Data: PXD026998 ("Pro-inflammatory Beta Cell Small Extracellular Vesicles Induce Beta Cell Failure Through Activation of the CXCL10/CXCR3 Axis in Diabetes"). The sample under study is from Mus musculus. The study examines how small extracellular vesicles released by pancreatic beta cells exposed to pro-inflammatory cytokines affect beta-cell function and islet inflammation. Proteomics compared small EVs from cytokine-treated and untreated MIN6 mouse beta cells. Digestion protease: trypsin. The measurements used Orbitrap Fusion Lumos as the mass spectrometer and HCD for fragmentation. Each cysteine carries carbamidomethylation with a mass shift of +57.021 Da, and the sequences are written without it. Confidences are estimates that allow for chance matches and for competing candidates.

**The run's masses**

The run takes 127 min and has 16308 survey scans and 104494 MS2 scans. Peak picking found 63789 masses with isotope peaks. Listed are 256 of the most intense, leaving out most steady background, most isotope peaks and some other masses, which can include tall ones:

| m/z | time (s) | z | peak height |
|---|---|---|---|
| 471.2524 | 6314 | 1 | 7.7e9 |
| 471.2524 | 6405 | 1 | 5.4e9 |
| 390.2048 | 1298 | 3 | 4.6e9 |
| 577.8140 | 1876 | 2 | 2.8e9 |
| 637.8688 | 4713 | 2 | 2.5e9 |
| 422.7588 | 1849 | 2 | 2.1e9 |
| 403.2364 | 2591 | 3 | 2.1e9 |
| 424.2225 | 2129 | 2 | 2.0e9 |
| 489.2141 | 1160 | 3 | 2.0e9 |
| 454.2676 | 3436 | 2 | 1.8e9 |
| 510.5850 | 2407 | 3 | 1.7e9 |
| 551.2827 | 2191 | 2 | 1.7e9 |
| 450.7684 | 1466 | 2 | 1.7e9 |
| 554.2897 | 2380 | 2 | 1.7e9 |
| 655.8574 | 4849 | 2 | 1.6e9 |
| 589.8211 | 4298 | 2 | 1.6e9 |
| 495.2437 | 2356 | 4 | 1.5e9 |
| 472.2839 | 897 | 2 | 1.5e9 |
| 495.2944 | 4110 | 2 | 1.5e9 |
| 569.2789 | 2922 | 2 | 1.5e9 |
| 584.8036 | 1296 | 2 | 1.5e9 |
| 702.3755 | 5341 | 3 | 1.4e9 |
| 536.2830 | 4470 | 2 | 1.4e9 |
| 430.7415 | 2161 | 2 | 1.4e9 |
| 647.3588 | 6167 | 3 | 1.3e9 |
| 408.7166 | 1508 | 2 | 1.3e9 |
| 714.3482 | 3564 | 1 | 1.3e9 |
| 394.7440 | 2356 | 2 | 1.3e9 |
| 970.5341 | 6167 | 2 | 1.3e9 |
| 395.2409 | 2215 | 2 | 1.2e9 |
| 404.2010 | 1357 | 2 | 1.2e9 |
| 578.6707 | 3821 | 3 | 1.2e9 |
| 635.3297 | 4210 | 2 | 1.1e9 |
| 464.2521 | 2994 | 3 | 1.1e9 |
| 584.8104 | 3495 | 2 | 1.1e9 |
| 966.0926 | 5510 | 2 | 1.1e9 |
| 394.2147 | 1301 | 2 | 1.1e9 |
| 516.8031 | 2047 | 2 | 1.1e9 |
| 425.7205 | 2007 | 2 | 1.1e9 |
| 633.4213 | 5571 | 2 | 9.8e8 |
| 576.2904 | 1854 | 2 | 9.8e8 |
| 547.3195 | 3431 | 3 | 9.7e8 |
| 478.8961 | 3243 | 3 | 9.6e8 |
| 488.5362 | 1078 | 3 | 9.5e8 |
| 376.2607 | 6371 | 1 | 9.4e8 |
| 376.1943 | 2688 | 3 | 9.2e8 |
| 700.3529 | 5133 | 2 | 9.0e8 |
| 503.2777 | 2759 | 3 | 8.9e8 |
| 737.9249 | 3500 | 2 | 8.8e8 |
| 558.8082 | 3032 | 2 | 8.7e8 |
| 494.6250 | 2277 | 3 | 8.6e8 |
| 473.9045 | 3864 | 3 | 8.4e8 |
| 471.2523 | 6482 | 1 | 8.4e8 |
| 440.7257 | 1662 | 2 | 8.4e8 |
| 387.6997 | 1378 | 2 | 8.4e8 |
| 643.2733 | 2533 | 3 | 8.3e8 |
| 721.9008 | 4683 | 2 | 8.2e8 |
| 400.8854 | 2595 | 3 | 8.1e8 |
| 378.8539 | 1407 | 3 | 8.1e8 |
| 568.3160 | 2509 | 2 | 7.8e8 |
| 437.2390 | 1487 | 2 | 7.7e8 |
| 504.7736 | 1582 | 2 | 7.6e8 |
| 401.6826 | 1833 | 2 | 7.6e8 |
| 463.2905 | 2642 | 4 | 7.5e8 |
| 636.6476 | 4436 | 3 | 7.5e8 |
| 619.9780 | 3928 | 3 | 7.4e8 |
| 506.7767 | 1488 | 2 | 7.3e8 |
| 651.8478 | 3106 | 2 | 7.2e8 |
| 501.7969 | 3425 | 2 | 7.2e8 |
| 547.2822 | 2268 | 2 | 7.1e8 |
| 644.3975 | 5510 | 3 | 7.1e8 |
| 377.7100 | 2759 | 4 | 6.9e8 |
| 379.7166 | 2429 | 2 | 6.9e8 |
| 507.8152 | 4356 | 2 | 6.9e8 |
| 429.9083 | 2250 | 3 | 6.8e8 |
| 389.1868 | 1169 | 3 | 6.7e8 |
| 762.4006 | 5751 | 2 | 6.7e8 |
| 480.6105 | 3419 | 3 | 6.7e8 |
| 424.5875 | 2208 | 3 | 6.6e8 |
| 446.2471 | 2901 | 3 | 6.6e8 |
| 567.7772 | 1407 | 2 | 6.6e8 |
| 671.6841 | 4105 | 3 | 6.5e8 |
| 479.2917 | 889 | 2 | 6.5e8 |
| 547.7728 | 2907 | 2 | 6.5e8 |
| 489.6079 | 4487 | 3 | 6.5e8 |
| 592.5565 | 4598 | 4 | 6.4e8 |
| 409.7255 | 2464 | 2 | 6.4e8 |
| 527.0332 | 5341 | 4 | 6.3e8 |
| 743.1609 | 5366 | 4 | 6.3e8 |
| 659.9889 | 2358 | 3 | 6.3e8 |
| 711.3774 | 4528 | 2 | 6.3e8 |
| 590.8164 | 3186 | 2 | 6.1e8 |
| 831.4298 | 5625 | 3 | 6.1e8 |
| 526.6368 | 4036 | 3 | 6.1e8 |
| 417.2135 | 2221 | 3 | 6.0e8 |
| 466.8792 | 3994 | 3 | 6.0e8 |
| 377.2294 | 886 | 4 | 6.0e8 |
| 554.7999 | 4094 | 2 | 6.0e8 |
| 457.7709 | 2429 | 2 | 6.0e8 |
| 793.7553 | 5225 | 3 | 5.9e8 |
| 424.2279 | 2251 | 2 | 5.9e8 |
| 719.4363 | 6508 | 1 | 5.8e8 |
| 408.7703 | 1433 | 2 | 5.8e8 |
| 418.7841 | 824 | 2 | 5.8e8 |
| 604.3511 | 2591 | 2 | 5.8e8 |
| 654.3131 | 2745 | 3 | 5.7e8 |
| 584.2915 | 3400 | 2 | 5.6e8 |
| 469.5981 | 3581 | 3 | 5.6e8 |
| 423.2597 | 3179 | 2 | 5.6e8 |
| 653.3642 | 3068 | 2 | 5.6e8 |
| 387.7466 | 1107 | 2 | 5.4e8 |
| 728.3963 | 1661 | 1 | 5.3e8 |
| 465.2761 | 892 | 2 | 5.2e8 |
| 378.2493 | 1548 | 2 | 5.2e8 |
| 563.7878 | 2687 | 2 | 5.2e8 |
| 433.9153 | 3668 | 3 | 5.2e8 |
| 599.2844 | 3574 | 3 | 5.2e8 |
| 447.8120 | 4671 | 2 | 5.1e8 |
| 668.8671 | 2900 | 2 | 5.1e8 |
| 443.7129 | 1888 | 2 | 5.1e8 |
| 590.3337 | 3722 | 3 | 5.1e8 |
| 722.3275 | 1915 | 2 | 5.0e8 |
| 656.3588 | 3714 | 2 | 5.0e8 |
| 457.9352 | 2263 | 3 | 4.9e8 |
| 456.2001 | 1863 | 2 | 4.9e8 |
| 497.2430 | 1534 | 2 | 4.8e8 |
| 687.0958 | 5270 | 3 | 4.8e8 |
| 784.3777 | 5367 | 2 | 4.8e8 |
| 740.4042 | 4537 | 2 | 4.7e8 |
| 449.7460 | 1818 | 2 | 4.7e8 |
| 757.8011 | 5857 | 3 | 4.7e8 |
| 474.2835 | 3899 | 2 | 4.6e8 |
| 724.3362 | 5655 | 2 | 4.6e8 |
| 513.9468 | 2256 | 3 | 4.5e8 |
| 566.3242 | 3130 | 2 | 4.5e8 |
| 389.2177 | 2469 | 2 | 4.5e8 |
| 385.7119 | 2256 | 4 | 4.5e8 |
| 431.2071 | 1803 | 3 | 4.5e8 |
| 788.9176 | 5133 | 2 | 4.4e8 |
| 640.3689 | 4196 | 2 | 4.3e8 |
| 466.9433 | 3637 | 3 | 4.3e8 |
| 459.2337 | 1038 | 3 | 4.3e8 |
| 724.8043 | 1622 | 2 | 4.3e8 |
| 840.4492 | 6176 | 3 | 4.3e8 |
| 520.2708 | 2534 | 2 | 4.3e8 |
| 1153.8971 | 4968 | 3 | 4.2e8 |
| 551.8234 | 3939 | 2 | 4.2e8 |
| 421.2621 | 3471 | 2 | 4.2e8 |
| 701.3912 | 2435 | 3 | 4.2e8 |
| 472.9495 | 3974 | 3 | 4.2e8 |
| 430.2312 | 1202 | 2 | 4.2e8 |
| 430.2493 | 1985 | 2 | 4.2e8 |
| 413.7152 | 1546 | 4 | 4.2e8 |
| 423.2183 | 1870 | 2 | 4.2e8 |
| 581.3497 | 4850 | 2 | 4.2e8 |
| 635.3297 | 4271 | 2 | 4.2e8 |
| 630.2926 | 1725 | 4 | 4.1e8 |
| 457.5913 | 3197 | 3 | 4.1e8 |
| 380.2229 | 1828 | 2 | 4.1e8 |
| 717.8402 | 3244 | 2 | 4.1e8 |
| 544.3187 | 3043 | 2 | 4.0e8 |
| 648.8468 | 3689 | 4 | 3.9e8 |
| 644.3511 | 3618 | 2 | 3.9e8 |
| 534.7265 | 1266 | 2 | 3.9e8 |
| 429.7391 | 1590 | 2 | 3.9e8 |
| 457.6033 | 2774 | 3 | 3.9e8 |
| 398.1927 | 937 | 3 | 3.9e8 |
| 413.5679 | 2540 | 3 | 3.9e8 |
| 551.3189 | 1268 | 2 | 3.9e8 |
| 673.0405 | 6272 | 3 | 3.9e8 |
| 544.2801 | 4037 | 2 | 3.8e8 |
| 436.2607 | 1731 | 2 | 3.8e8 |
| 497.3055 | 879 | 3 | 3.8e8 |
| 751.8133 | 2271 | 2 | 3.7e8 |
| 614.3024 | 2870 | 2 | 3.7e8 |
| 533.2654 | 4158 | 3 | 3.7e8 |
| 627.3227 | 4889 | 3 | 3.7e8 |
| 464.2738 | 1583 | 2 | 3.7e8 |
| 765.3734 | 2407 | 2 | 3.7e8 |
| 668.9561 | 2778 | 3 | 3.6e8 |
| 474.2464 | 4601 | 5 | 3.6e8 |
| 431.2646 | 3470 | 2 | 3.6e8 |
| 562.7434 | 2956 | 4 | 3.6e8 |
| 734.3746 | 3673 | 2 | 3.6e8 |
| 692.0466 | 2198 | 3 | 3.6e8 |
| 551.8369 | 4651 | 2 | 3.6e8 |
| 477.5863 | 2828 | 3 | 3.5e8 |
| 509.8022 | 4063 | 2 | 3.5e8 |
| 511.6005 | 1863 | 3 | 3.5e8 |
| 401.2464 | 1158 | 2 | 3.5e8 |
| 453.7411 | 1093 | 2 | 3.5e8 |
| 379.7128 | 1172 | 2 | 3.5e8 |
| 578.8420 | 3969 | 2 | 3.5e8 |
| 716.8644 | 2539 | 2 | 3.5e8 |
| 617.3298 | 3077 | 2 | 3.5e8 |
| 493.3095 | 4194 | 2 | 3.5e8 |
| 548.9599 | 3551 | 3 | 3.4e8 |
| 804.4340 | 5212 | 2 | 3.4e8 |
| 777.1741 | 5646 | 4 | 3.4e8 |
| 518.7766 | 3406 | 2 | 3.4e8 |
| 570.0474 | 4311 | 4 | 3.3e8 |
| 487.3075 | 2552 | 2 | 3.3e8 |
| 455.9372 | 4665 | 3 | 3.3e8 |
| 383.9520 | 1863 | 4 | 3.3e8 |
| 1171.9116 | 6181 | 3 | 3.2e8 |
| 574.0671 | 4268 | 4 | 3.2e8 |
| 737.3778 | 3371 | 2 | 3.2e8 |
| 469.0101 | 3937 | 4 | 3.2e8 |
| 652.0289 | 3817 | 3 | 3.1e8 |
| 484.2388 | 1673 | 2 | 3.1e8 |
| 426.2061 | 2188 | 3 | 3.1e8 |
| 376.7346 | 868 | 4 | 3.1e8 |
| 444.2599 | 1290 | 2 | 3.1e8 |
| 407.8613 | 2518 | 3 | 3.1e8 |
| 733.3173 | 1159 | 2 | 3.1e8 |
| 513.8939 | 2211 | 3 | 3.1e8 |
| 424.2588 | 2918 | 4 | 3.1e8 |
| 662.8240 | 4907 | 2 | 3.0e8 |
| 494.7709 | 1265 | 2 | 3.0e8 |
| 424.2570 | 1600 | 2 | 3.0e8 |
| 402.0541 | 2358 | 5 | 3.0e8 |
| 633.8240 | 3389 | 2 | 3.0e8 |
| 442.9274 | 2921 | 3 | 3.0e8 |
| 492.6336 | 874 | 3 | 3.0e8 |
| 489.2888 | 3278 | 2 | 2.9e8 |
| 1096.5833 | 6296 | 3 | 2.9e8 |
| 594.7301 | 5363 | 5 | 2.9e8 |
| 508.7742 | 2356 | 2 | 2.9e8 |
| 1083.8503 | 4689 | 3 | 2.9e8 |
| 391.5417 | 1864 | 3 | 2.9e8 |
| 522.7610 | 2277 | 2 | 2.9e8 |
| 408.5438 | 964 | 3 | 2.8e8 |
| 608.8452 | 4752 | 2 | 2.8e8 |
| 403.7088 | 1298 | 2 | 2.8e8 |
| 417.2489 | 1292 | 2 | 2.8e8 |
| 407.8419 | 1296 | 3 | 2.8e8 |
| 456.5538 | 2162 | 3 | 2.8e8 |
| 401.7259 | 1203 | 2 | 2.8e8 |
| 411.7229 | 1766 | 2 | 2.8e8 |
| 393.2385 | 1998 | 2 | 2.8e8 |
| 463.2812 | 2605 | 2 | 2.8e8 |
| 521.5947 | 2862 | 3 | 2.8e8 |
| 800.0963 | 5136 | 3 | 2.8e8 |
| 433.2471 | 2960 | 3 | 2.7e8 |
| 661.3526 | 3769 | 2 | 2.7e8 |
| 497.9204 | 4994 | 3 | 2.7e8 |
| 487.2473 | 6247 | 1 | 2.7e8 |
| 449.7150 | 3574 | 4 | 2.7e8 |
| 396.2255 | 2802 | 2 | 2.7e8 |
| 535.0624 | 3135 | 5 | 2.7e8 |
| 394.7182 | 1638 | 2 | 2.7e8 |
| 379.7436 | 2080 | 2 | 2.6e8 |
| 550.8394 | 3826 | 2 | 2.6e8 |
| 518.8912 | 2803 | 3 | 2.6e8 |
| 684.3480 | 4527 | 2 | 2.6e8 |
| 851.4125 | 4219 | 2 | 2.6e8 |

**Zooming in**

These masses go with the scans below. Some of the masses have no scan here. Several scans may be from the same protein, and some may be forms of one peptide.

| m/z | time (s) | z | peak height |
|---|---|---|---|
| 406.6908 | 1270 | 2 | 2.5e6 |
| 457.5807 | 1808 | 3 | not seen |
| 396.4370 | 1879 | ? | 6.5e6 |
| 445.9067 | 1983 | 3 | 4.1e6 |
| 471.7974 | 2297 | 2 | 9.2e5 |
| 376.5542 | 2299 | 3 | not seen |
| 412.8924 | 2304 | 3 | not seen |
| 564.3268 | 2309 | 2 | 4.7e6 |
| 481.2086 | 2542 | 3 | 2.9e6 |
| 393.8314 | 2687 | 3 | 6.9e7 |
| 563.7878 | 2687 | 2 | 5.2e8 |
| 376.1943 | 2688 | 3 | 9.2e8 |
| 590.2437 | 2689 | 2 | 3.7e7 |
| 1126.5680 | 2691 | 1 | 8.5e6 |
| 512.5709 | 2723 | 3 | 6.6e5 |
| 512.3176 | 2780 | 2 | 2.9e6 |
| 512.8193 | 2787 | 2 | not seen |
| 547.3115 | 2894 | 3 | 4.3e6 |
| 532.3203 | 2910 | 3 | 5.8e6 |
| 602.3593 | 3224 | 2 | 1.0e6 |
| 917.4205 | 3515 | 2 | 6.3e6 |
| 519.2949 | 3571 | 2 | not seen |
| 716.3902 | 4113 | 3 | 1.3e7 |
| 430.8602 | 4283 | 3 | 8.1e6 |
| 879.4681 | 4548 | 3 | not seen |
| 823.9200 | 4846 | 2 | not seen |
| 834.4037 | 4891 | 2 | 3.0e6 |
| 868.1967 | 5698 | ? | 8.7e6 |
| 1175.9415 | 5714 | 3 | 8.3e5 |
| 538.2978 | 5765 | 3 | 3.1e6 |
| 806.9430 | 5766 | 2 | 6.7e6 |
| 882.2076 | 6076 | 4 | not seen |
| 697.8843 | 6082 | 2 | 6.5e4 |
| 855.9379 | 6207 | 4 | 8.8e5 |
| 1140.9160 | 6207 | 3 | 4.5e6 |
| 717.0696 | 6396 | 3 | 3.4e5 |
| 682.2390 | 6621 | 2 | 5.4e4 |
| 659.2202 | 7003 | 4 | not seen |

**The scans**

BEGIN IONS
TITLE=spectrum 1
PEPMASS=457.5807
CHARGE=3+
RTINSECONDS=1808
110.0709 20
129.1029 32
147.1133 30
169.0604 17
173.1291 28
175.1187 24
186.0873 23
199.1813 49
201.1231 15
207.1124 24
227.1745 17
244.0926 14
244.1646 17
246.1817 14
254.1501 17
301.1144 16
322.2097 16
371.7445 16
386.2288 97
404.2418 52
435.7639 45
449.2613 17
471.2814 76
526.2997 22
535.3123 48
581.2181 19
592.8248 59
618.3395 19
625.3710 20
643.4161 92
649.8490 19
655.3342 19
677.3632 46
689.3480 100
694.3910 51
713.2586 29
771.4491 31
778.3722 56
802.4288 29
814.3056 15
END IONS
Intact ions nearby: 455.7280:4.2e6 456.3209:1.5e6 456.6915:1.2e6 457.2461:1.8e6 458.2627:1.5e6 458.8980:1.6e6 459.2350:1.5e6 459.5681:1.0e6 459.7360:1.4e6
Fragment ions:
b2-NH3+: 169.0604
y1+: 175.1187
b2+: 186.0873
b3+: 301.1144
y6++: 386.2288
y7++: 435.7639
y8++: 471.2814
y9-H2O++: 526.2997
y9++: 535.3123
y10++: 592.8248
y11++: 649.8490
y6+: 771.4491
Call: ANDQAVPIETRR selected as M+1
P(correct): 99%

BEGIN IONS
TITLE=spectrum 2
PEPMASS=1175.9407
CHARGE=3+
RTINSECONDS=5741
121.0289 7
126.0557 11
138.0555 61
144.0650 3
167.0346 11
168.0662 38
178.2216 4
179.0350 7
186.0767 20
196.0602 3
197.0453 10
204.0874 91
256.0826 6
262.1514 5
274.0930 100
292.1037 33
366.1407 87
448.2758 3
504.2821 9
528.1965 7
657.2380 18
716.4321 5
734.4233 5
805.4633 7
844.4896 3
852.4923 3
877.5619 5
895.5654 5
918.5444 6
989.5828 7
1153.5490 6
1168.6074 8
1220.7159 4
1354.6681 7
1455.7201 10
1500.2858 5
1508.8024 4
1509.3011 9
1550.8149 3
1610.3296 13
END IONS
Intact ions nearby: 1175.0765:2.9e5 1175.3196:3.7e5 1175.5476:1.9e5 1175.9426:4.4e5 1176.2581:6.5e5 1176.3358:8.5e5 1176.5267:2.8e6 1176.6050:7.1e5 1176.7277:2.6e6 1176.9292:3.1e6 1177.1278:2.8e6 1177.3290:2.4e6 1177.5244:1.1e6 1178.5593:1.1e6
Fragment ions:
y4+: 448.2758
y7+: 852.4923
b8-H2O+: 877.5619
b8+: 895.5654
y21++: 1153.5490
y10+: 1168.6074
b11+: 1220.7159
y12+: 1354.6681
y13+: 1455.7201
Call: LLLQQVSLPEVPGEYSMSVTGEGCVYLQTSLK
P(correct): 60%

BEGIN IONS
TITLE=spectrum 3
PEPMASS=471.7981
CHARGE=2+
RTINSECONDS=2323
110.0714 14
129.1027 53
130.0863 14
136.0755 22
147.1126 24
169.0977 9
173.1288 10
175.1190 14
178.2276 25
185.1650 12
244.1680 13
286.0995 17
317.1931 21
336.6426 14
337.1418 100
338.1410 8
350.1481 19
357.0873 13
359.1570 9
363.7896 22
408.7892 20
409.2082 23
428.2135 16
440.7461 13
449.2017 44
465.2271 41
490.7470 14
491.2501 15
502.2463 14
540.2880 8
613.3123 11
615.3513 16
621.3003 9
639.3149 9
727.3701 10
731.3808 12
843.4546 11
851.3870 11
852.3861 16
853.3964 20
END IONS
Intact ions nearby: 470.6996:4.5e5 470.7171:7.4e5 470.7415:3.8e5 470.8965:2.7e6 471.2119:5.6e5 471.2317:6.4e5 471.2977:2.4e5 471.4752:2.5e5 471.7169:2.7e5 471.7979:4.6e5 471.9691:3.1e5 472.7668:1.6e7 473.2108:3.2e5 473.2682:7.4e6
Fragment ions: nothing assigned
Call: none found

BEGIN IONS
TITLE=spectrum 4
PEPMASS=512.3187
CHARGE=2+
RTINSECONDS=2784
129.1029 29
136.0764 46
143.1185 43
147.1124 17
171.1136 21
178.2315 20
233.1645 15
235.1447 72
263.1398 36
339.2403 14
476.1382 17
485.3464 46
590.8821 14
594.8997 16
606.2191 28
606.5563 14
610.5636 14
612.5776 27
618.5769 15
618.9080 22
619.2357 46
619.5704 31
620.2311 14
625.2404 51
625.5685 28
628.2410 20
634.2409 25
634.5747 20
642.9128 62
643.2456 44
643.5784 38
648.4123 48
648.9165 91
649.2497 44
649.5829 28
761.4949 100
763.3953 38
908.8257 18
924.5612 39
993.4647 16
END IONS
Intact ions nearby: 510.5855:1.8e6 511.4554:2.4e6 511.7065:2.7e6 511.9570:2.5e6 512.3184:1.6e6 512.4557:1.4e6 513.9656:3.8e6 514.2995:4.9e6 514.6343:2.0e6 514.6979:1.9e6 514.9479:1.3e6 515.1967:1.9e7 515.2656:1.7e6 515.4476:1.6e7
Fragment ions:
y1-H2O+: 129.1029
immonium Y: 136.0764
y1+: 147.1124
a2+: 235.1447
b2+: 263.1398
internal PLK: 339.2403
y4+: 485.3464
y5+: 648.4123
y6+: 761.4949
y7+: 924.5612
Call: VYIYPLKK
P(correct): 99%

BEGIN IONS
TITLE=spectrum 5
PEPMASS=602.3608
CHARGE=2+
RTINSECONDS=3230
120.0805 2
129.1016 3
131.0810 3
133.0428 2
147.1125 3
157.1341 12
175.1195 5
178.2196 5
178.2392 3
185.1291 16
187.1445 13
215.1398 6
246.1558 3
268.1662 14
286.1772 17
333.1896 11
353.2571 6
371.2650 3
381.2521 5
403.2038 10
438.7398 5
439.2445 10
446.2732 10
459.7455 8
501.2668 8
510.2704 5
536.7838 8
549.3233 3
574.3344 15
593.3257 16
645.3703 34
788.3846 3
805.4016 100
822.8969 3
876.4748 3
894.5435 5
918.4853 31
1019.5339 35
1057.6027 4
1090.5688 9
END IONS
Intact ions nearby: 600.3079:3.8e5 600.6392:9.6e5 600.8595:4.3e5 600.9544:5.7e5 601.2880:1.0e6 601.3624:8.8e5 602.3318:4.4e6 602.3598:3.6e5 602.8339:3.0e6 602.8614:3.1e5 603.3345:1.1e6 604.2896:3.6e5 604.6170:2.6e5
Fragment ions: nothing assigned
Call: unknown
Part of the spectrum fits: LATLCAQLSAR/2 at m/z 602.33, with y1+ 175.1195, b2+ 185.1291, y2+ 246.1558, b3+ 286.1772, y3+ 333.1896, y4+ 446.2732, y5+ 574.3344, y6+ 645.3703, y7+ 805.4016, y8+ 918.4853, y9+ 1019.5339, y10+ 1090.5688

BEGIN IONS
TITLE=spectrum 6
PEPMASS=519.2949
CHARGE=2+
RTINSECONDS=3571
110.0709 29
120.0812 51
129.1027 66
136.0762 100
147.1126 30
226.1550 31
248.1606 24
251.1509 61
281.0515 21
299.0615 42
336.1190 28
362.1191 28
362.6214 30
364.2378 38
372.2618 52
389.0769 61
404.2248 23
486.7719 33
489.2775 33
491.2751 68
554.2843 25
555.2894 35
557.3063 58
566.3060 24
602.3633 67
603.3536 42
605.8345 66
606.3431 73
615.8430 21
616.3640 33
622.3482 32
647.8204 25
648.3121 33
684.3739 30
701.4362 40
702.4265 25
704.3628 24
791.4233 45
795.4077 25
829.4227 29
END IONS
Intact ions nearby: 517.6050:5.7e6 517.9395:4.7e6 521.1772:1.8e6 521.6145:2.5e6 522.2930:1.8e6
Fragment ions: nothing assigned
Call: none found

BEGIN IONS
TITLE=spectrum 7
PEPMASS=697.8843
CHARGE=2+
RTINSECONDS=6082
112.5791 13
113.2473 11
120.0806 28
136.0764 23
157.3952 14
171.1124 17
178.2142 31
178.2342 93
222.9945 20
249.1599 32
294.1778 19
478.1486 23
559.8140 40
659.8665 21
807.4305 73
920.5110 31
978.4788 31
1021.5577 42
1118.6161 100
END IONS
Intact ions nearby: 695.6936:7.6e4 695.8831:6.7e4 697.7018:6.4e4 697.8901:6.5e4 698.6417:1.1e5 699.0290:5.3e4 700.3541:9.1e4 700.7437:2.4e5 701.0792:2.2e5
Fragment ions:
immonium F: 120.0806
immonium Y: 136.0764
a2+: 249.1599
y8++: 559.8140
y5+: 807.4305
y6+: 920.5110
y7+: 1021.5577
y8+: 1118.6161
Call: IYPTIWWLFR
P(correct): 85%

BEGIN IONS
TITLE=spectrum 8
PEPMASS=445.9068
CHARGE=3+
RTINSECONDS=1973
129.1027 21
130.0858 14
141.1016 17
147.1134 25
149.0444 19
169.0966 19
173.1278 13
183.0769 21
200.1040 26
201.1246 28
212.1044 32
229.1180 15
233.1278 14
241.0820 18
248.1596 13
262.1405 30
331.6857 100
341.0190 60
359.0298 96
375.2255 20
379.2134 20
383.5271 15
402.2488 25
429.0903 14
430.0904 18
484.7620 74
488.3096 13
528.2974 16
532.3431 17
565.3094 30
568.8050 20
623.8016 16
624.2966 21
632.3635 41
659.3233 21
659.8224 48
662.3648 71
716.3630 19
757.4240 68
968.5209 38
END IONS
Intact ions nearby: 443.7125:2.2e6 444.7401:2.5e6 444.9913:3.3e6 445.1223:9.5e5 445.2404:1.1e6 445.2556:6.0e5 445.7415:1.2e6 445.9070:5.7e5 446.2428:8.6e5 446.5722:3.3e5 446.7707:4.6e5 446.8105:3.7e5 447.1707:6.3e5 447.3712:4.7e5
Fragment ions:
b2-NH3+: 183.0769
b2+: 200.1040
y6++: 379.2134
y8++: 484.7620
y10++: 568.8050
b7-NH3+: 659.3233
y6+: 757.4240
y8+: 968.5209
Call: AQPAPNPEDLKR
P(correct): 65%

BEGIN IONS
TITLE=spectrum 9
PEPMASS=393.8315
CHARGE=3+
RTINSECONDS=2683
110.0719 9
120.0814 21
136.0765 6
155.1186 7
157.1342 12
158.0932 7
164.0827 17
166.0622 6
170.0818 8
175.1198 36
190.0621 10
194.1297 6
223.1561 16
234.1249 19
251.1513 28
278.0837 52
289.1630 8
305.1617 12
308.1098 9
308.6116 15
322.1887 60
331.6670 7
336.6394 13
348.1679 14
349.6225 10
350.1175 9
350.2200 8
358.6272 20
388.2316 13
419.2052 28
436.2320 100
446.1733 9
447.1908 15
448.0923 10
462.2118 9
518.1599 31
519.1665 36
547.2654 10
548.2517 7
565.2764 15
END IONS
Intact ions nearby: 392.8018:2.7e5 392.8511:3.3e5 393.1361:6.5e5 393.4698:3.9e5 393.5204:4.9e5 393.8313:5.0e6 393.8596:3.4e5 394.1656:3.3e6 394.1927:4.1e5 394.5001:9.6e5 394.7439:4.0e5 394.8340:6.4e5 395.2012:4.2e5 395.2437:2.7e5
Fragment ions:
immonium H: 110.0719
immonium F: 120.0814
y1-NH3+: 158.0932
y1+: 175.1198
a2+: 223.1561
b2+: 251.1513
y2-NH3+: 305.1617
b5++: 308.1098
y2+: 322.1887
y5++: 331.6670
b3+: 350.2200
y3-NH3+: 419.2052
y3+: 436.2320
b4+: 518.1599
y4-H2O+: 547.2654
y4-NH3+: 548.2517
y4+: 565.2764
Call: LHVDPENFR with an iron(III) ion in place of three protons (+52.911 Da); the site is not settled
P(correct): 90%

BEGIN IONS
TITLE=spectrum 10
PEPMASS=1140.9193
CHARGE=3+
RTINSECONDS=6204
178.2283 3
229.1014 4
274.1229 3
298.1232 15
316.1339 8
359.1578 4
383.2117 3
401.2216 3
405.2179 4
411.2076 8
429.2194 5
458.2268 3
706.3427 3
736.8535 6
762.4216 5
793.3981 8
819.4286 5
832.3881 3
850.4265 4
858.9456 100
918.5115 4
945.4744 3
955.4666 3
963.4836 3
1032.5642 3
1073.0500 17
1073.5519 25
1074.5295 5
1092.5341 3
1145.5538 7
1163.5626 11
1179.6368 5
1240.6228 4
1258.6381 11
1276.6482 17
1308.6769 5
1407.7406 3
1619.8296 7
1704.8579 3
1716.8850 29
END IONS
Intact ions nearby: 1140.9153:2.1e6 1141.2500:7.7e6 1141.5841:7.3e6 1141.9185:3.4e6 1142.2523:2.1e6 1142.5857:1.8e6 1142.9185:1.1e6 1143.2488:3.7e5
Fragment ions:
internal PM: 229.1014
internal LC: 274.1229
internal PMS-H2O: 298.1232
internal PMS: 316.1339
b4+: 359.1578
y3+: 405.2179
internal IPMS: 429.2194
b5+: 458.2268
y6+: 762.4216
b9-H2O+: 832.3881
y14-NH3++: 850.4265
y14++: 858.9456
b10-H2O+: 945.4744
b10+: 963.4836
y8+: 1032.5642
y18++: 1073.0500
y18++ 13C: 1073.5519
b11+: 1092.5341
b12-H2O+: 1145.5538
b12+: 1163.5626
y9+: 1179.6368
b13-H2O+: 1258.6381
b13+: 1276.6482
y10+: 1308.6769
y11+: 1407.7406
y13+: 1619.8296
b17+: 1704.8579
y14+: 1716.8850
Call: GTEAVGSTFLEAIPMSLPPDVEFNRPFLCIL
P(correct): 99%

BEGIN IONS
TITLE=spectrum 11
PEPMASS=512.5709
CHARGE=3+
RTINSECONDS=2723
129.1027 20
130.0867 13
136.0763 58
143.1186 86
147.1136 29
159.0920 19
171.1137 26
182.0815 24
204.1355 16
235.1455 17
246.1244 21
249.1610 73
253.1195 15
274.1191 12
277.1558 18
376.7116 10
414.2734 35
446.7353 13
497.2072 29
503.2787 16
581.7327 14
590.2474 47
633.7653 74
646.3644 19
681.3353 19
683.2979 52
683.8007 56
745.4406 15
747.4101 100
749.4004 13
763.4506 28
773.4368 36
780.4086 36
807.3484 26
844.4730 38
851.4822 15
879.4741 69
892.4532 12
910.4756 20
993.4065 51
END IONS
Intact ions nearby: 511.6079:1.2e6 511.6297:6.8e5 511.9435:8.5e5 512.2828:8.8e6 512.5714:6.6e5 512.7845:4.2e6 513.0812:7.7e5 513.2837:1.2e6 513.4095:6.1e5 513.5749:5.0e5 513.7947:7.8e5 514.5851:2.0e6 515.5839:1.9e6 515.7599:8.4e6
Fragment ions:
y1-H2O+: 129.1027
y1-NH3+: 130.0867
a2+: 143.1186
y1+: 147.1136
immonium W: 159.0920
b2+: 171.1137
y2+: 204.1355
y9++: 497.2072
y10-NH3++: 581.7327
y10++: 590.2474
y11++: 633.7653
y12++: 683.2979
y12++ 13C: 683.8007
y7+: 807.3484
y9+: 993.4065
Call: GIVSWGEGCDRDGK
P(correct): 99%

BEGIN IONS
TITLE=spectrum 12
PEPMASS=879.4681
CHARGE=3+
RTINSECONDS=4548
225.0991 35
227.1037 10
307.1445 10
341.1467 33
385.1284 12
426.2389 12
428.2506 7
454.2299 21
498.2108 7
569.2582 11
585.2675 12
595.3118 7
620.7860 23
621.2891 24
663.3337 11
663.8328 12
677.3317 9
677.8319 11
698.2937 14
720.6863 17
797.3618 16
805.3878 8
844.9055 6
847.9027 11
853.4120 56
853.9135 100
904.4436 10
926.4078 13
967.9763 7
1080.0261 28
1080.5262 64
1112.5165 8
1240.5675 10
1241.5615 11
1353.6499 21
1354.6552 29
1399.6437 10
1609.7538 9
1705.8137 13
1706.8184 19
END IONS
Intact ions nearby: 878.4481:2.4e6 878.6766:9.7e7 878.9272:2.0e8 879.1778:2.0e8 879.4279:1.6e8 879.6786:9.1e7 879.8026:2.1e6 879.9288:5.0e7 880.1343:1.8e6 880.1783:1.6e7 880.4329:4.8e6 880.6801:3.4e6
Fragment ions: nothing assigned
Call: no peptide assigned

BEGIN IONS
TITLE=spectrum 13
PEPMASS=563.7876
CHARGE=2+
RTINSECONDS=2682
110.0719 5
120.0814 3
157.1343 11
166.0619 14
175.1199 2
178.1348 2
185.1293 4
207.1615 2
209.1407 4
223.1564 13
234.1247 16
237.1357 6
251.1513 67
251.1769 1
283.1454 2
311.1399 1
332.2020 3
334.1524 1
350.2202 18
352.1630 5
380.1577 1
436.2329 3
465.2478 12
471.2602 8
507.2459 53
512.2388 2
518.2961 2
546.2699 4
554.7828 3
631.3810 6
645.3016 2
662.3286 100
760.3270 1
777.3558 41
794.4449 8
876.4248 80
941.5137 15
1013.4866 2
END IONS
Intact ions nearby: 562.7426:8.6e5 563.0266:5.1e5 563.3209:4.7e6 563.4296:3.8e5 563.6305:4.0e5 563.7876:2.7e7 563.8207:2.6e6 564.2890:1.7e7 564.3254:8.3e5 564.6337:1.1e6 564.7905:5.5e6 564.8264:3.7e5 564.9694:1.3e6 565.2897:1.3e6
Compared with scan 9, this peptide measures about 52.91 Da lighter. Shared peaks include scan 9's b2+, b3+, y1+ and y3+. Moved by the same mass: scan 9's b4+ to 465.2478.
Fragment ions:
immonium H: 110.0719
immonium F: 120.0814
y1+: 175.1199
internal HV-CO: 209.1407
a2+: 223.1564
internal HV: 237.1357
b2+: 251.1513
b3+: 350.2202
internal HVD: 352.1630
y3+: 436.2329
b4+: 465.2478
y8++: 507.2459
p-H2O++: 554.7828
y5-NH3+: 645.3016
y5+: 662.3286
y6-NH3+: 760.3270
y6+: 777.3558
y7+: 876.4248
y8+: 1013.4866
Call: LHVDPENFR
P(correct): 99%
Probable co-eluting peptide: AIFYINKEK/2 at m/z 563.32, with b2+ 185.1293, y4+ 518.2961, y5+ 631.3810, y6+ 794.4449, y7+ 941.5137

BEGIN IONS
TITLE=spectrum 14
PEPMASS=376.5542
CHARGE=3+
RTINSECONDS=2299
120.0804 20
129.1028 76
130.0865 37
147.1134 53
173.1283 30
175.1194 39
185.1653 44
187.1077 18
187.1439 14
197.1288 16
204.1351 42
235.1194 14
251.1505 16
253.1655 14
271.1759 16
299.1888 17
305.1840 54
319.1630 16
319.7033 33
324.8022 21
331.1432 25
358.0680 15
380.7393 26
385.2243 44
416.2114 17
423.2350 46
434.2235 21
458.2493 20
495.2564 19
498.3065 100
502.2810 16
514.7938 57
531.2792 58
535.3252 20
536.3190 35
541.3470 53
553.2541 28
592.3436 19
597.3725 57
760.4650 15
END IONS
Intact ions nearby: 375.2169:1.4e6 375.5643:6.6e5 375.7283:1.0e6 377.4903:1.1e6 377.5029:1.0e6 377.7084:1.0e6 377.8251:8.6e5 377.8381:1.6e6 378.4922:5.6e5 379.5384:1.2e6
Fragment ions:
y1-H2O+: 129.1028
y1-NH3+: 130.0865
y1+: 147.1134
a2+: 185.1653
y2-NH3+: 187.1077
y2+: 204.1351
b5++: 299.1888
y3+: 305.1840
y4-H2O+: 416.2114
y4+: 434.2235
y8++: 458.2493
internal IRLD: 498.3065
y9++: 514.7938
y5+: 531.2792
b5+: 597.3725
Call: VIRLDPETGK
P(correct): 99%

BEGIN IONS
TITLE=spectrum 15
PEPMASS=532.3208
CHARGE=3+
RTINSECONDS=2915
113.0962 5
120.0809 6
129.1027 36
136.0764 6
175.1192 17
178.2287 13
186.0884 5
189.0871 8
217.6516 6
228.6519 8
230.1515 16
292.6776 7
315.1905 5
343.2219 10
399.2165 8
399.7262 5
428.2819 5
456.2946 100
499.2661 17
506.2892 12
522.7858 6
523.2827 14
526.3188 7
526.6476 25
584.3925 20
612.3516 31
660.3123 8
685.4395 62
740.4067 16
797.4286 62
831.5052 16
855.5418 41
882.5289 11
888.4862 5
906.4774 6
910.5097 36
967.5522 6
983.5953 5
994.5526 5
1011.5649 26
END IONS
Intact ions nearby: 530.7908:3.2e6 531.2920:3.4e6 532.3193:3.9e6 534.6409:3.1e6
Fragment ions: nothing assigned
Call: no reliable match

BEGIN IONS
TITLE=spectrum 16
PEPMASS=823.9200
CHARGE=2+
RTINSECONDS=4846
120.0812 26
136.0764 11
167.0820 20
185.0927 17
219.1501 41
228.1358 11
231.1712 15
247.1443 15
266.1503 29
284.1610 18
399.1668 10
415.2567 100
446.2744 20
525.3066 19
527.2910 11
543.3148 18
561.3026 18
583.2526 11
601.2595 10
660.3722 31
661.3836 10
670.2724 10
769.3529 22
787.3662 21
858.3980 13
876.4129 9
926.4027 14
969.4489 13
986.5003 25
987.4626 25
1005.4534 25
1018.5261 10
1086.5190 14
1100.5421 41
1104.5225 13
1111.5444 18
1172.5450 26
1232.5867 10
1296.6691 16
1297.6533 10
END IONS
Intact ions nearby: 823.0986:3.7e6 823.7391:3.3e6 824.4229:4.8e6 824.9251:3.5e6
Fragment ions:
y2+: 231.1712
internal PSV-H2O: 266.1503
internal PSV: 284.1610
b3-H2O+: 399.1668
y4+: 415.2567
y5-H2O+: 525.3066
y5+: 543.3148
b5-H2O+: 601.2595
b7-H2O+: 787.3662
b8-H2O+: 858.3980
b8+: 876.4129
b9+: 1005.4534
b10-H2O+: 1086.5190
b10+: 1104.5225
b11+: 1232.5867
Call: ETWTTSVAEVQPSVL
P(correct): 90%

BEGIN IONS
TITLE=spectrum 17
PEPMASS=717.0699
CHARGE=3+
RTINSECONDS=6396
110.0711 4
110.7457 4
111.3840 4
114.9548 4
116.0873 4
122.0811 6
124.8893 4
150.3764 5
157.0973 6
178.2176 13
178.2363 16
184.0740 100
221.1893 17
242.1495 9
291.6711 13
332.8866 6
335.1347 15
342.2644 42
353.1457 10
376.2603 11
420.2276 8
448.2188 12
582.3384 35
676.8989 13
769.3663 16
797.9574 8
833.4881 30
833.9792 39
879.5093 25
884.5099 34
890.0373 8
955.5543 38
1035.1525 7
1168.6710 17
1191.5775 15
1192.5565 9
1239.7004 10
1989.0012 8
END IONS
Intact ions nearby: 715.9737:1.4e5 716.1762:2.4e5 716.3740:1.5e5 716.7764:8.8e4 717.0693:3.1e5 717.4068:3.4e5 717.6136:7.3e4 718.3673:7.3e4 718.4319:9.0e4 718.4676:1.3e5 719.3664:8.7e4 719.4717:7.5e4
Fragment ions:
immonium H: 110.0711
b4-H2O+: 353.1457
y13++: 676.8989
y15++: 797.9574
y16++: 833.4881
y8+: 884.5099
y17++: 890.0373
y9+: 955.5543
y11+: 1168.6710
y12+: 1239.7004
Call: EGPSLAELLANVASSILSHIK
P(correct): 90%

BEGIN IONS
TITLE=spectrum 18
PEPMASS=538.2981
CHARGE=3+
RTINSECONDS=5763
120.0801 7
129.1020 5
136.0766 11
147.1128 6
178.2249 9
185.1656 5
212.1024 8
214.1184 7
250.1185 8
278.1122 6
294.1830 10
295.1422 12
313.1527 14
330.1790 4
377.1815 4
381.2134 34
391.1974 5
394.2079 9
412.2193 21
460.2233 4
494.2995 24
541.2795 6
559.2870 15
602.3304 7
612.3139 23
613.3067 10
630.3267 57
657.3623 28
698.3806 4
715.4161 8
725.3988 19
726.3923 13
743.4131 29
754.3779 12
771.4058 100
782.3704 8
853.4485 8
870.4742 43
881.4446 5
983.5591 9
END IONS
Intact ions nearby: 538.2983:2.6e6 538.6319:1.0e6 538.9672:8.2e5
Fragment ions:
immonium F: 120.0801
y1-H2O+: 129.1020
immonium Y: 136.0766
y1+: 147.1128
b2+: 212.1024
internal VN: 214.1184
internal NY-CO: 250.1185
internal NY: 278.1122
y2+: 294.1830
b3-H2O+: 295.1422
b3+: 313.1527
internal VNY: 377.1815
y3+: 381.2134
internal NYI: 391.1974
b4-H2O+: 394.2079
b4+: 412.2193
y4+: 494.2995
b5-H2O+: 541.2795
b5+: 559.2870
a6+: 602.3304
b6-H2O+: 612.3139
b6-NH3+: 613.3067
b6+: 630.3267
y5+: 657.3623
a7+: 715.4161
b7-H2O+: 725.3988
b7-NH3+: 726.3923
b7+: 743.4131
y6-NH3+: 754.3779
y6+: 771.4058
y7-NH3+: 853.4485
y7+: 870.4742
y8+: 983.5591
Call: PNTVFALVNYISFK
P(correct): 99%

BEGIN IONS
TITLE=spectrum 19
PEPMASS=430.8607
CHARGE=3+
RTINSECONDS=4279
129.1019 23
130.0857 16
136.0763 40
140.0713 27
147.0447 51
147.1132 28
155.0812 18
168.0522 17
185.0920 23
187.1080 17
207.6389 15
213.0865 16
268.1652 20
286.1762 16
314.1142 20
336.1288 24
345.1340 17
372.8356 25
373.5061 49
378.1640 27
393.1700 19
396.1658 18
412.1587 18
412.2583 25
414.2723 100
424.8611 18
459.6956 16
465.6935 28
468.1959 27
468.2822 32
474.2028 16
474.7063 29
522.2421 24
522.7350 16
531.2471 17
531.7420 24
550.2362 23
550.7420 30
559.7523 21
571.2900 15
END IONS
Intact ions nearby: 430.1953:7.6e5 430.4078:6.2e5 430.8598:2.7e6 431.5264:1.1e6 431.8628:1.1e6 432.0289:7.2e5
Fragment ions: nothing assigned
Call: no confident match

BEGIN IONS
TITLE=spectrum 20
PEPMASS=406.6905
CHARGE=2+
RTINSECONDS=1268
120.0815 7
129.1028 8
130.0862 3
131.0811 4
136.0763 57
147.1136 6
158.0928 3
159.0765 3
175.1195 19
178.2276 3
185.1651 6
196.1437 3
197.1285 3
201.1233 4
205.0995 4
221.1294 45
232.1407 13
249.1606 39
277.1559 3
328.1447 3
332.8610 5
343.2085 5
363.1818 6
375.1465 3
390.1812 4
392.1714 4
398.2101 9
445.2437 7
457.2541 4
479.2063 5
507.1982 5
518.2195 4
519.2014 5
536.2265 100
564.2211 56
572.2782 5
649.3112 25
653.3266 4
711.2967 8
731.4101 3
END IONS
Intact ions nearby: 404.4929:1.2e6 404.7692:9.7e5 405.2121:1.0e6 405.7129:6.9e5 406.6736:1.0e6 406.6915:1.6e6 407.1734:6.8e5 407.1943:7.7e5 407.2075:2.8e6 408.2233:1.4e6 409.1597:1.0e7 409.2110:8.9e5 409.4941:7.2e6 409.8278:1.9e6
Fragment ions:
immonium Y: 136.0763
y1-NH3+: 158.0928
y1+: 175.1195
y2+: 232.1407
a2+: 249.1606
b2+: 277.1559
y3-NH3+: 375.1465
y3+: 392.1714
y4+: 479.2063
y5-H2O+: 518.2195
y5-NH3+: 519.2014
y5+: 536.2265
y6+: 649.3112
Call: YLGSCGR
P(correct): 99%

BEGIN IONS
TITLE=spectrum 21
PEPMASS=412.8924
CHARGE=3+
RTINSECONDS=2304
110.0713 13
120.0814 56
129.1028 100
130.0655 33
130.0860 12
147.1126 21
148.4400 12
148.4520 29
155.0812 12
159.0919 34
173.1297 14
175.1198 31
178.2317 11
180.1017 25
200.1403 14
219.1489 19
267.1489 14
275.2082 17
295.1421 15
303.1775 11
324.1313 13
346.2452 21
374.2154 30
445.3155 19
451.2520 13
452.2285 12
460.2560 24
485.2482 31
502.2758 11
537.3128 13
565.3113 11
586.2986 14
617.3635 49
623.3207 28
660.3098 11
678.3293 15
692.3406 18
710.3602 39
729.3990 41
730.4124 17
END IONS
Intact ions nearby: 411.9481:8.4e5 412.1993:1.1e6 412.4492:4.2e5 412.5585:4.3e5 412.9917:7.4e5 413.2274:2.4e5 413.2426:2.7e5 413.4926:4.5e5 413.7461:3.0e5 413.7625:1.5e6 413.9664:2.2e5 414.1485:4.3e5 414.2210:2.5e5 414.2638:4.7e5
Fragment ions: nothing assigned
Call: no confident match

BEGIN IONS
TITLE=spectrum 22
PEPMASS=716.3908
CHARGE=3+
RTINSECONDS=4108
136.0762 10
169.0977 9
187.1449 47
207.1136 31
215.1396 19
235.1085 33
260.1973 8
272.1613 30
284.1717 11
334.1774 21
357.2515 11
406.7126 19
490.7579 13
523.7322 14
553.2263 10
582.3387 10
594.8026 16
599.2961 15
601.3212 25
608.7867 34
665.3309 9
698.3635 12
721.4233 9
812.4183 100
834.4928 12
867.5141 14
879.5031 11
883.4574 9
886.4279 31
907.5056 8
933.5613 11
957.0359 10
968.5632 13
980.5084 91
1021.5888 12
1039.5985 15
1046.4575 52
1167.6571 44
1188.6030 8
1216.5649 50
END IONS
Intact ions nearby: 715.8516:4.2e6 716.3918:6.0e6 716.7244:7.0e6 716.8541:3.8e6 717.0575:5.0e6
Fragment ions:
immonium Y: 136.0762
internal PA: 169.0977
a2+: 207.1136
b2+: 235.1085
y2+: 260.1973
internal VTA: 272.1613
b3+: 334.1774
y7++: 406.7126
y9++: 490.7579
internal PNPED: 553.2263
y5+: 601.3212
y7+: 812.4183
b8+: 867.5141
y8+: 883.4574
y17++: 907.5056
y18++: 957.0359
b9+: 968.5632
y9+: 980.5084
b10-H2O+: 1021.5888
b10+: 1039.5985
b11+: 1167.6571
Call: AYVILAHVTAQPAPNPEDLK
P(correct): 99%

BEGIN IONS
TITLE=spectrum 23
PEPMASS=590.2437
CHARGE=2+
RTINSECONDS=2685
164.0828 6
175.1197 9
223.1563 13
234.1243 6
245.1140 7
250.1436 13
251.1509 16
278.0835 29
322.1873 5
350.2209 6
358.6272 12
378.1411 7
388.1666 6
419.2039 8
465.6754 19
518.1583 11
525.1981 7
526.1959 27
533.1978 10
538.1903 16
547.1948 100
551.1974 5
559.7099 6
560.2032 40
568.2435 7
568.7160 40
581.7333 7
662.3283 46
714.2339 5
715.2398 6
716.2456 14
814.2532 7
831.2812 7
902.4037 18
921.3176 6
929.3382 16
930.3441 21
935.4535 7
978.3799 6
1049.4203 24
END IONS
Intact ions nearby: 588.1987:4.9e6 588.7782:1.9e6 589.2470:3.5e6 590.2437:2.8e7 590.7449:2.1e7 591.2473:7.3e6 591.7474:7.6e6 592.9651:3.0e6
The same neutral mass as scan 9, at another charge and at about the same time. Recurring here: that scan's b2+, b3+, b4+, y1+ and y2+.
Fragment ions:
y1+: 175.1197
a2+: 223.1563
b2+: 251.1509
y2+: 322.1873
b3+: 350.2209
y3-NH3+: 419.2039
b4+: 518.1583
p-NH3++: 581.7333
y5+: 662.3283
y7+: 929.3382
Call: LHVDPENFR, carrying an iron(III) ion in place of three protons (+52.911 Da) at an undetermined site
P(correct): 90%

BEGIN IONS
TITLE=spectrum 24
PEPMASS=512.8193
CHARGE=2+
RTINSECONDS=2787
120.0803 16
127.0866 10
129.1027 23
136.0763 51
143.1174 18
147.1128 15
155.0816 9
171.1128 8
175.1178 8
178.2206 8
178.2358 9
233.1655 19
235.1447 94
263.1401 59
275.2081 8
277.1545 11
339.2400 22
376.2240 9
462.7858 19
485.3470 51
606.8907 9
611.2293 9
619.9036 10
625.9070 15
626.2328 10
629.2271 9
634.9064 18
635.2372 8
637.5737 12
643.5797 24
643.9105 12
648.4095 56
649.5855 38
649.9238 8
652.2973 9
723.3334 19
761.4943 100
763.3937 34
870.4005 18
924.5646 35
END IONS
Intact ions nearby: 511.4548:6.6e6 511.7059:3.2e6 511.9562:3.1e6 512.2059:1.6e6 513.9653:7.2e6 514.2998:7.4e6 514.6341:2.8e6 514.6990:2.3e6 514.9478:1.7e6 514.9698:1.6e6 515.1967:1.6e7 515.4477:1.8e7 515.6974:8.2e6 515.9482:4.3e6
Fragment ions:
y1-H2O+: 129.1027
immonium Y: 136.0763
y1+: 147.1128
a2+: 235.1447
b2+: 263.1401
y2+: 275.2081
internal YI: 277.1545
internal PLK: 339.2400
b3+: 376.2240
y7++: 462.7858
y4+: 485.3470
y5+: 648.4095
y6+: 761.4943
y7+: 924.5646
Call: VYIYPLKK selected as M+1
P(correct): 99%

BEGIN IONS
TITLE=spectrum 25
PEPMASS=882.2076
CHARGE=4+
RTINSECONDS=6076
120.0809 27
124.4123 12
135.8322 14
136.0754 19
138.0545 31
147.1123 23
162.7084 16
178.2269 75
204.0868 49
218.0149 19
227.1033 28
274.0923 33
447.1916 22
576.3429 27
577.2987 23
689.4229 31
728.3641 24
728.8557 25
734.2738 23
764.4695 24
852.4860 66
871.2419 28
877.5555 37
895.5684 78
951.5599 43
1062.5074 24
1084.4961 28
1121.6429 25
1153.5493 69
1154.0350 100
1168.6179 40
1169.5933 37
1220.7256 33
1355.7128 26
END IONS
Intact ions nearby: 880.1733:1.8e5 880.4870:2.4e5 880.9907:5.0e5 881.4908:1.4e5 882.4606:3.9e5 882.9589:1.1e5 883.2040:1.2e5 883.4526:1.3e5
Fragment ions:
immonium Y: 136.0754
y1+: 147.1123
internal PE: 227.1033
internal PGEY: 447.1916
y5+: 576.3429
y6+: 689.4229
y13++: 728.3641
b7-H2O+: 764.4695
y7+: 852.4860
b8-H2O+: 877.5555
b8+: 895.5684
y8+: 951.5599
b10+: 1121.6429
y21++: 1153.5493
y10+: 1168.6179
b11+: 1220.7256
Call: LLLQQVSLPEVPGEYSMSVTGEGCVYLQTSLK
P(correct): 90%

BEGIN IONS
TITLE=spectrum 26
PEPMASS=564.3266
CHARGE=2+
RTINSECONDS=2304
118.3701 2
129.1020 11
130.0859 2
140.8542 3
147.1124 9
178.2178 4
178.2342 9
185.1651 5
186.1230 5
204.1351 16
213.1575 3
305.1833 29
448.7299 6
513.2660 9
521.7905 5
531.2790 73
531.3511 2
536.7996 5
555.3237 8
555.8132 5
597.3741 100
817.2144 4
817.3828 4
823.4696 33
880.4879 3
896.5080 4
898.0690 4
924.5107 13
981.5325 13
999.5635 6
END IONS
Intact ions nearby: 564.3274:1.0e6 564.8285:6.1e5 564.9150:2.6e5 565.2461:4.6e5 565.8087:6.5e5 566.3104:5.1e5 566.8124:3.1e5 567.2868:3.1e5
Same neutral mass as scan 14, at another charge and at about the same time. Recurring here: scan 14's b5+, y1+, y2+, y3+ and y5+.
Fragment ions:
y1-H2O+: 129.1020
y1-NH3+: 130.0859
y1+: 147.1124
a2+: 185.1651
y2-H2O+: 186.1230
y2+: 204.1351
b2+: 213.1575
y3+: 305.1833
y5-H2O+: 513.2660
y5+: 531.2790
p-H2O++: 555.3237
p-NH3++: 555.8132
b5+: 597.3741
b7+: 823.4696
b8+: 924.5107
b9+: 981.5325
Call: VIRLDPETGK
P(correct): 99%

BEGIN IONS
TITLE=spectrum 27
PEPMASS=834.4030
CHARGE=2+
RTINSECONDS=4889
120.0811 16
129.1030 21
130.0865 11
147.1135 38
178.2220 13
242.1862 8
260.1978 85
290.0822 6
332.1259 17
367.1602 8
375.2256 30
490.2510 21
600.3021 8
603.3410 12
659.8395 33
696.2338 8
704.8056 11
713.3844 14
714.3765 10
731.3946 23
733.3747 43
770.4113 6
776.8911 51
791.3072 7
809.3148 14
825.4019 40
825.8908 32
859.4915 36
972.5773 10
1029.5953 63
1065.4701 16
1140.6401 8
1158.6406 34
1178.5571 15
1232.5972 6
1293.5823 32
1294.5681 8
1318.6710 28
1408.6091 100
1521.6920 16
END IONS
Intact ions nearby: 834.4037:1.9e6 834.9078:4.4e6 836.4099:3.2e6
Fragment ions:
immonium F: 120.0811
y1-H2O+: 129.1030
y1-NH3+: 130.0865
y1+: 147.1135
y2-H2O+: 242.1862
y2+: 260.1978
internal CE: 290.0822
b3-H2O+: 332.1259
y3+: 375.2256
y4+: 490.2510
y5+: 603.3410
y11++: 659.8395
b6+: 696.2338
b12++: 704.8056
y6-H2O+: 713.3844
y6-NH3+: 714.3765
y6+: 731.3946
y12++: 733.3747
y13++: 776.8911
b7-H2O+: 791.3072
b7+: 809.3148
p-H2O++: 825.4019
p-NH3++: 825.8908
y7+: 859.4915
y8+: 972.5773
y9+: 1029.5953
b9+: 1065.4701
y10-H2O+: 1140.6401
y10+: 1158.6406
b10+: 1178.5571
b11+: 1293.5823
y11+: 1318.6710
b12+: 1408.6091
b13+: 1521.6920
Call: DSFCEGLKQLDDLK
P(correct): 99%

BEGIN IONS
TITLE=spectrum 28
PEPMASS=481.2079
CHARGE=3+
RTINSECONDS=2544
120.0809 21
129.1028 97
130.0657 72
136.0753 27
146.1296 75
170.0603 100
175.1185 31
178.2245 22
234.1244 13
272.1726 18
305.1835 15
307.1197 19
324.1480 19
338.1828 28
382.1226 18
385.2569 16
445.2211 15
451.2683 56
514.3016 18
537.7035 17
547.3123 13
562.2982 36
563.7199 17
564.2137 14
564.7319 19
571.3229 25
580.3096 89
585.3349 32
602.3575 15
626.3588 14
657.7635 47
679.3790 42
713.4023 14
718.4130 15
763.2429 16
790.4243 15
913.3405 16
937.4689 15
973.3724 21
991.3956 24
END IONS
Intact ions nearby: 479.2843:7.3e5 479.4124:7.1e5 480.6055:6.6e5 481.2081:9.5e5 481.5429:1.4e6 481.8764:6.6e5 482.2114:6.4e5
Fragment ions:
immonium Y: 136.0753
y1+: 175.1185
y2+: 338.1828
b5++: 382.1226
y3+: 451.2683
y4-H2O+: 562.2982
y8++: 564.2137
y4+: 580.3096
y5+: 679.3790
b5+: 763.2429
Call: KWHEEVEIYR with an iron(III) ion in place of three protons (+52.911 Da) (unlocalised)
P(correct): 90%

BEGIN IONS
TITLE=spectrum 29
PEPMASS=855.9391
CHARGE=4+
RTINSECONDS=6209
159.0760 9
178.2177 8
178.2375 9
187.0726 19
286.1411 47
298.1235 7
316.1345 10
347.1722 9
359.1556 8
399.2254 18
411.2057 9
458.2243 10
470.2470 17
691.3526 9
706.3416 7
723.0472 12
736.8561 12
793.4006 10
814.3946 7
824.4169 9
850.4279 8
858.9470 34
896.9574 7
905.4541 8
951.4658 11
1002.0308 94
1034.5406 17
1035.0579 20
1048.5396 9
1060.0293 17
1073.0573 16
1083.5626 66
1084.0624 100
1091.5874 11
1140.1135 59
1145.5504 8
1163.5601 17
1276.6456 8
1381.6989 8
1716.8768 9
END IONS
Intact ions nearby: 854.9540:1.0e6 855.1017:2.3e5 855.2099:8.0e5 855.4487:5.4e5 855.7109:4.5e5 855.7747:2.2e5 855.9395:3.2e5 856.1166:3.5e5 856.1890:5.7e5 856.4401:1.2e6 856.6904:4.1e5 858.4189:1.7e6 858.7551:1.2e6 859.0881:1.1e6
The same neutral mass as scan 10, at another charge and at about the same time. Shared peaks include scan 10's b4+, b5+, b12+, b13+, y14+, y14++ and y18++.
Fragment ions:
b2+: 159.0760
b4+: 359.1556
b5+: 458.2243
y14-NH3++: 850.4279
y14++: 858.9470
y18++: 1073.0573
b12-H2O+: 1145.5504
b12+: 1163.5601
b13+: 1276.6456
y14+: 1716.8768
Call: GTEAVGSTFLEAIPMSLPPDVEFNRPFLCIL
P(correct): 60%

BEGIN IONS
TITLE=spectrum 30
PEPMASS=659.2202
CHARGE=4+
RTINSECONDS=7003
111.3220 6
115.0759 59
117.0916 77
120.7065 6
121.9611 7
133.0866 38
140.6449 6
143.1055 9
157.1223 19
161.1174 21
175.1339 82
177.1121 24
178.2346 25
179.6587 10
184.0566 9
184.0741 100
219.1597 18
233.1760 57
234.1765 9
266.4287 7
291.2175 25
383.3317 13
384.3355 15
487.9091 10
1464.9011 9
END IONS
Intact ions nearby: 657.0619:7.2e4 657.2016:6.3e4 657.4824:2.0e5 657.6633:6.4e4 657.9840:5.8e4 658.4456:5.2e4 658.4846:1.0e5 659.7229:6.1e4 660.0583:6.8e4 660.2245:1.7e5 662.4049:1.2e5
Fragment ions: nothing assigned
Call: no reliable match

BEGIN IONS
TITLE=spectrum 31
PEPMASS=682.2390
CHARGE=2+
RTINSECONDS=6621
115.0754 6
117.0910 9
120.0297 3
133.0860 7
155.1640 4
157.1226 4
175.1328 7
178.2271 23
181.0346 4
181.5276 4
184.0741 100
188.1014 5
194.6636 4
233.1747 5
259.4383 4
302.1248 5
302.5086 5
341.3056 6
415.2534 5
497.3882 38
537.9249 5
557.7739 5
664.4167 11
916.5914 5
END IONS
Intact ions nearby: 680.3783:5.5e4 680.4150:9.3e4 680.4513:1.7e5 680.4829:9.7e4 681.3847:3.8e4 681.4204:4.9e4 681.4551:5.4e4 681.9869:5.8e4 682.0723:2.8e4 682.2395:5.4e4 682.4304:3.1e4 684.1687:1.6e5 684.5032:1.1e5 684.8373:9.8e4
Fragment ions: nothing assigned
Call: unknown

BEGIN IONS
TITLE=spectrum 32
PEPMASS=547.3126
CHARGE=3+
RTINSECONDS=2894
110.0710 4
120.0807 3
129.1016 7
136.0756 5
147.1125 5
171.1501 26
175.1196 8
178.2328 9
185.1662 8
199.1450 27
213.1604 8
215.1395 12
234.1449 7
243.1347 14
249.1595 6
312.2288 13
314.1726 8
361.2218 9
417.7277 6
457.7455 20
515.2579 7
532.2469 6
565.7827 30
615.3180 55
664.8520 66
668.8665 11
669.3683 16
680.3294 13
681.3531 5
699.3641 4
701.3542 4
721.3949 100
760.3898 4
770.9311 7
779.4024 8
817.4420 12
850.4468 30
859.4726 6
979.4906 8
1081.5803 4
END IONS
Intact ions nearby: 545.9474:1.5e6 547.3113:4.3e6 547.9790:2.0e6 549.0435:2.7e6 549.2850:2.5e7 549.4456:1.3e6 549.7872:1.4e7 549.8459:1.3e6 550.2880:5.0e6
Fragment ions:
a2+: 171.1501
y1+: 175.1196
internal VI-CO: 185.1662
b2+: 199.1450
internal VI: 213.1604
b3+: 312.2288
y3+: 361.2218
y8++: 457.7455
y9++: 515.2579
y10++: 565.7827
y11++: 615.3180
y12++: 664.8520
y6+: 701.3542
y13++: 721.3949
y14++: 770.9311
Call: VVIVVTDGRPQDSVR
P(correct): 99%

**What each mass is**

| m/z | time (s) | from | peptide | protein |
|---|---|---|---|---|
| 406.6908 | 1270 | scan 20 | YLGSCGR | - |
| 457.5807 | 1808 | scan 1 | ANDQAVPIETRR selected as M+1 | - |
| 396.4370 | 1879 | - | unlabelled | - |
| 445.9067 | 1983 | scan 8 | AQPAPNPEDLKR (uncertain) | - |
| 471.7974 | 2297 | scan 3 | unlabelled | - |
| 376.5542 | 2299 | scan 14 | VIRLDPETGK | - |
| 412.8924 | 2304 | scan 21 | unlabelled | - |
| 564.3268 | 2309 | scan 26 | VIRLDPETGK | - |
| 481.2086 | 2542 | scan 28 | KWHEEVEIYR plus an iron(III) ion in place of three protons (+52.911 Da), site not determined | - |
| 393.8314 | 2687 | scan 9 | LHVDPENFR + an iron(III) ion in place of three protons (+52.911 Da) (site open) | - |
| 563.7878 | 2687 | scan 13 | LHVDPENFR | - |
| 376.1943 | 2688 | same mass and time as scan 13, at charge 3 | LHVDPENFR | - |
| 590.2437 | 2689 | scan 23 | LHVDPENFR and an iron(III) ion in place of three protons (+52.911 Da), position not fixed by the fragments | - |
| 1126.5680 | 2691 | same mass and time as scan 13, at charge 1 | LHVDPENFR | - |
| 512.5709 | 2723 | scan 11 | GIVSWGEGCDRDGK | - |
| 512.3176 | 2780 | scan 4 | VYIYPLKK | - |
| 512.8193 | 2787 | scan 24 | VYIYPLKK selected as M+1 | - |
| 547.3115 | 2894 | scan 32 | VVIVVTDGRPQDSVR | - |
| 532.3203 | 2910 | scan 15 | unlabelled | - |
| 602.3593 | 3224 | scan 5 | unlabelled | - |
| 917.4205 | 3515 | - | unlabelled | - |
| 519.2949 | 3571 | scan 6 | unlabelled | - |
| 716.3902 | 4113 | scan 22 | AYVILAHVTAQPAPNPEDLK | - |
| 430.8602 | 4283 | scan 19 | unlabelled | - |
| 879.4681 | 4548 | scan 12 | unlabelled | - |
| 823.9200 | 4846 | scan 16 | ETWTTSVAEVQPSVL | - |
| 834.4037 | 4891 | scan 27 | DSFCEGLKQLDDLK | - |
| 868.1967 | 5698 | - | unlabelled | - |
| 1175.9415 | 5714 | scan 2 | LLLQQVSLPEVPGEYSMSVTGEGCVYLQTSLK (uncertain) | - |
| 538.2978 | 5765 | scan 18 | PNTVFALVNYISFK | - |
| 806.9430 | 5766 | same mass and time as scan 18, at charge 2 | PNTVFALVNYISFK | - |
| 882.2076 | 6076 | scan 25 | LLLQQVSLPEVPGEYSMSVTGEGCVYLQTSLK | - |
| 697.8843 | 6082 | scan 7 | IYPTIWWLFR | G6pdx (or a close relative) |
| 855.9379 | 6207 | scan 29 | GTEAVGSTFLEAIPMSLPPDVEFNRPFLCIL (uncertain) | - |
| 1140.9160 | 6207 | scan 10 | GTEAVGSTFLEAIPMSLPPDVEFNRPFLCIL | - |
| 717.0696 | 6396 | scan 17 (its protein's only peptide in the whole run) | EGPSLAELLANVASSILSHIK | Vps51 (rests on one peptide) |
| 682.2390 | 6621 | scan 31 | unlabelled | - |
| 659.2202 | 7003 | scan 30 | unlabelled | - |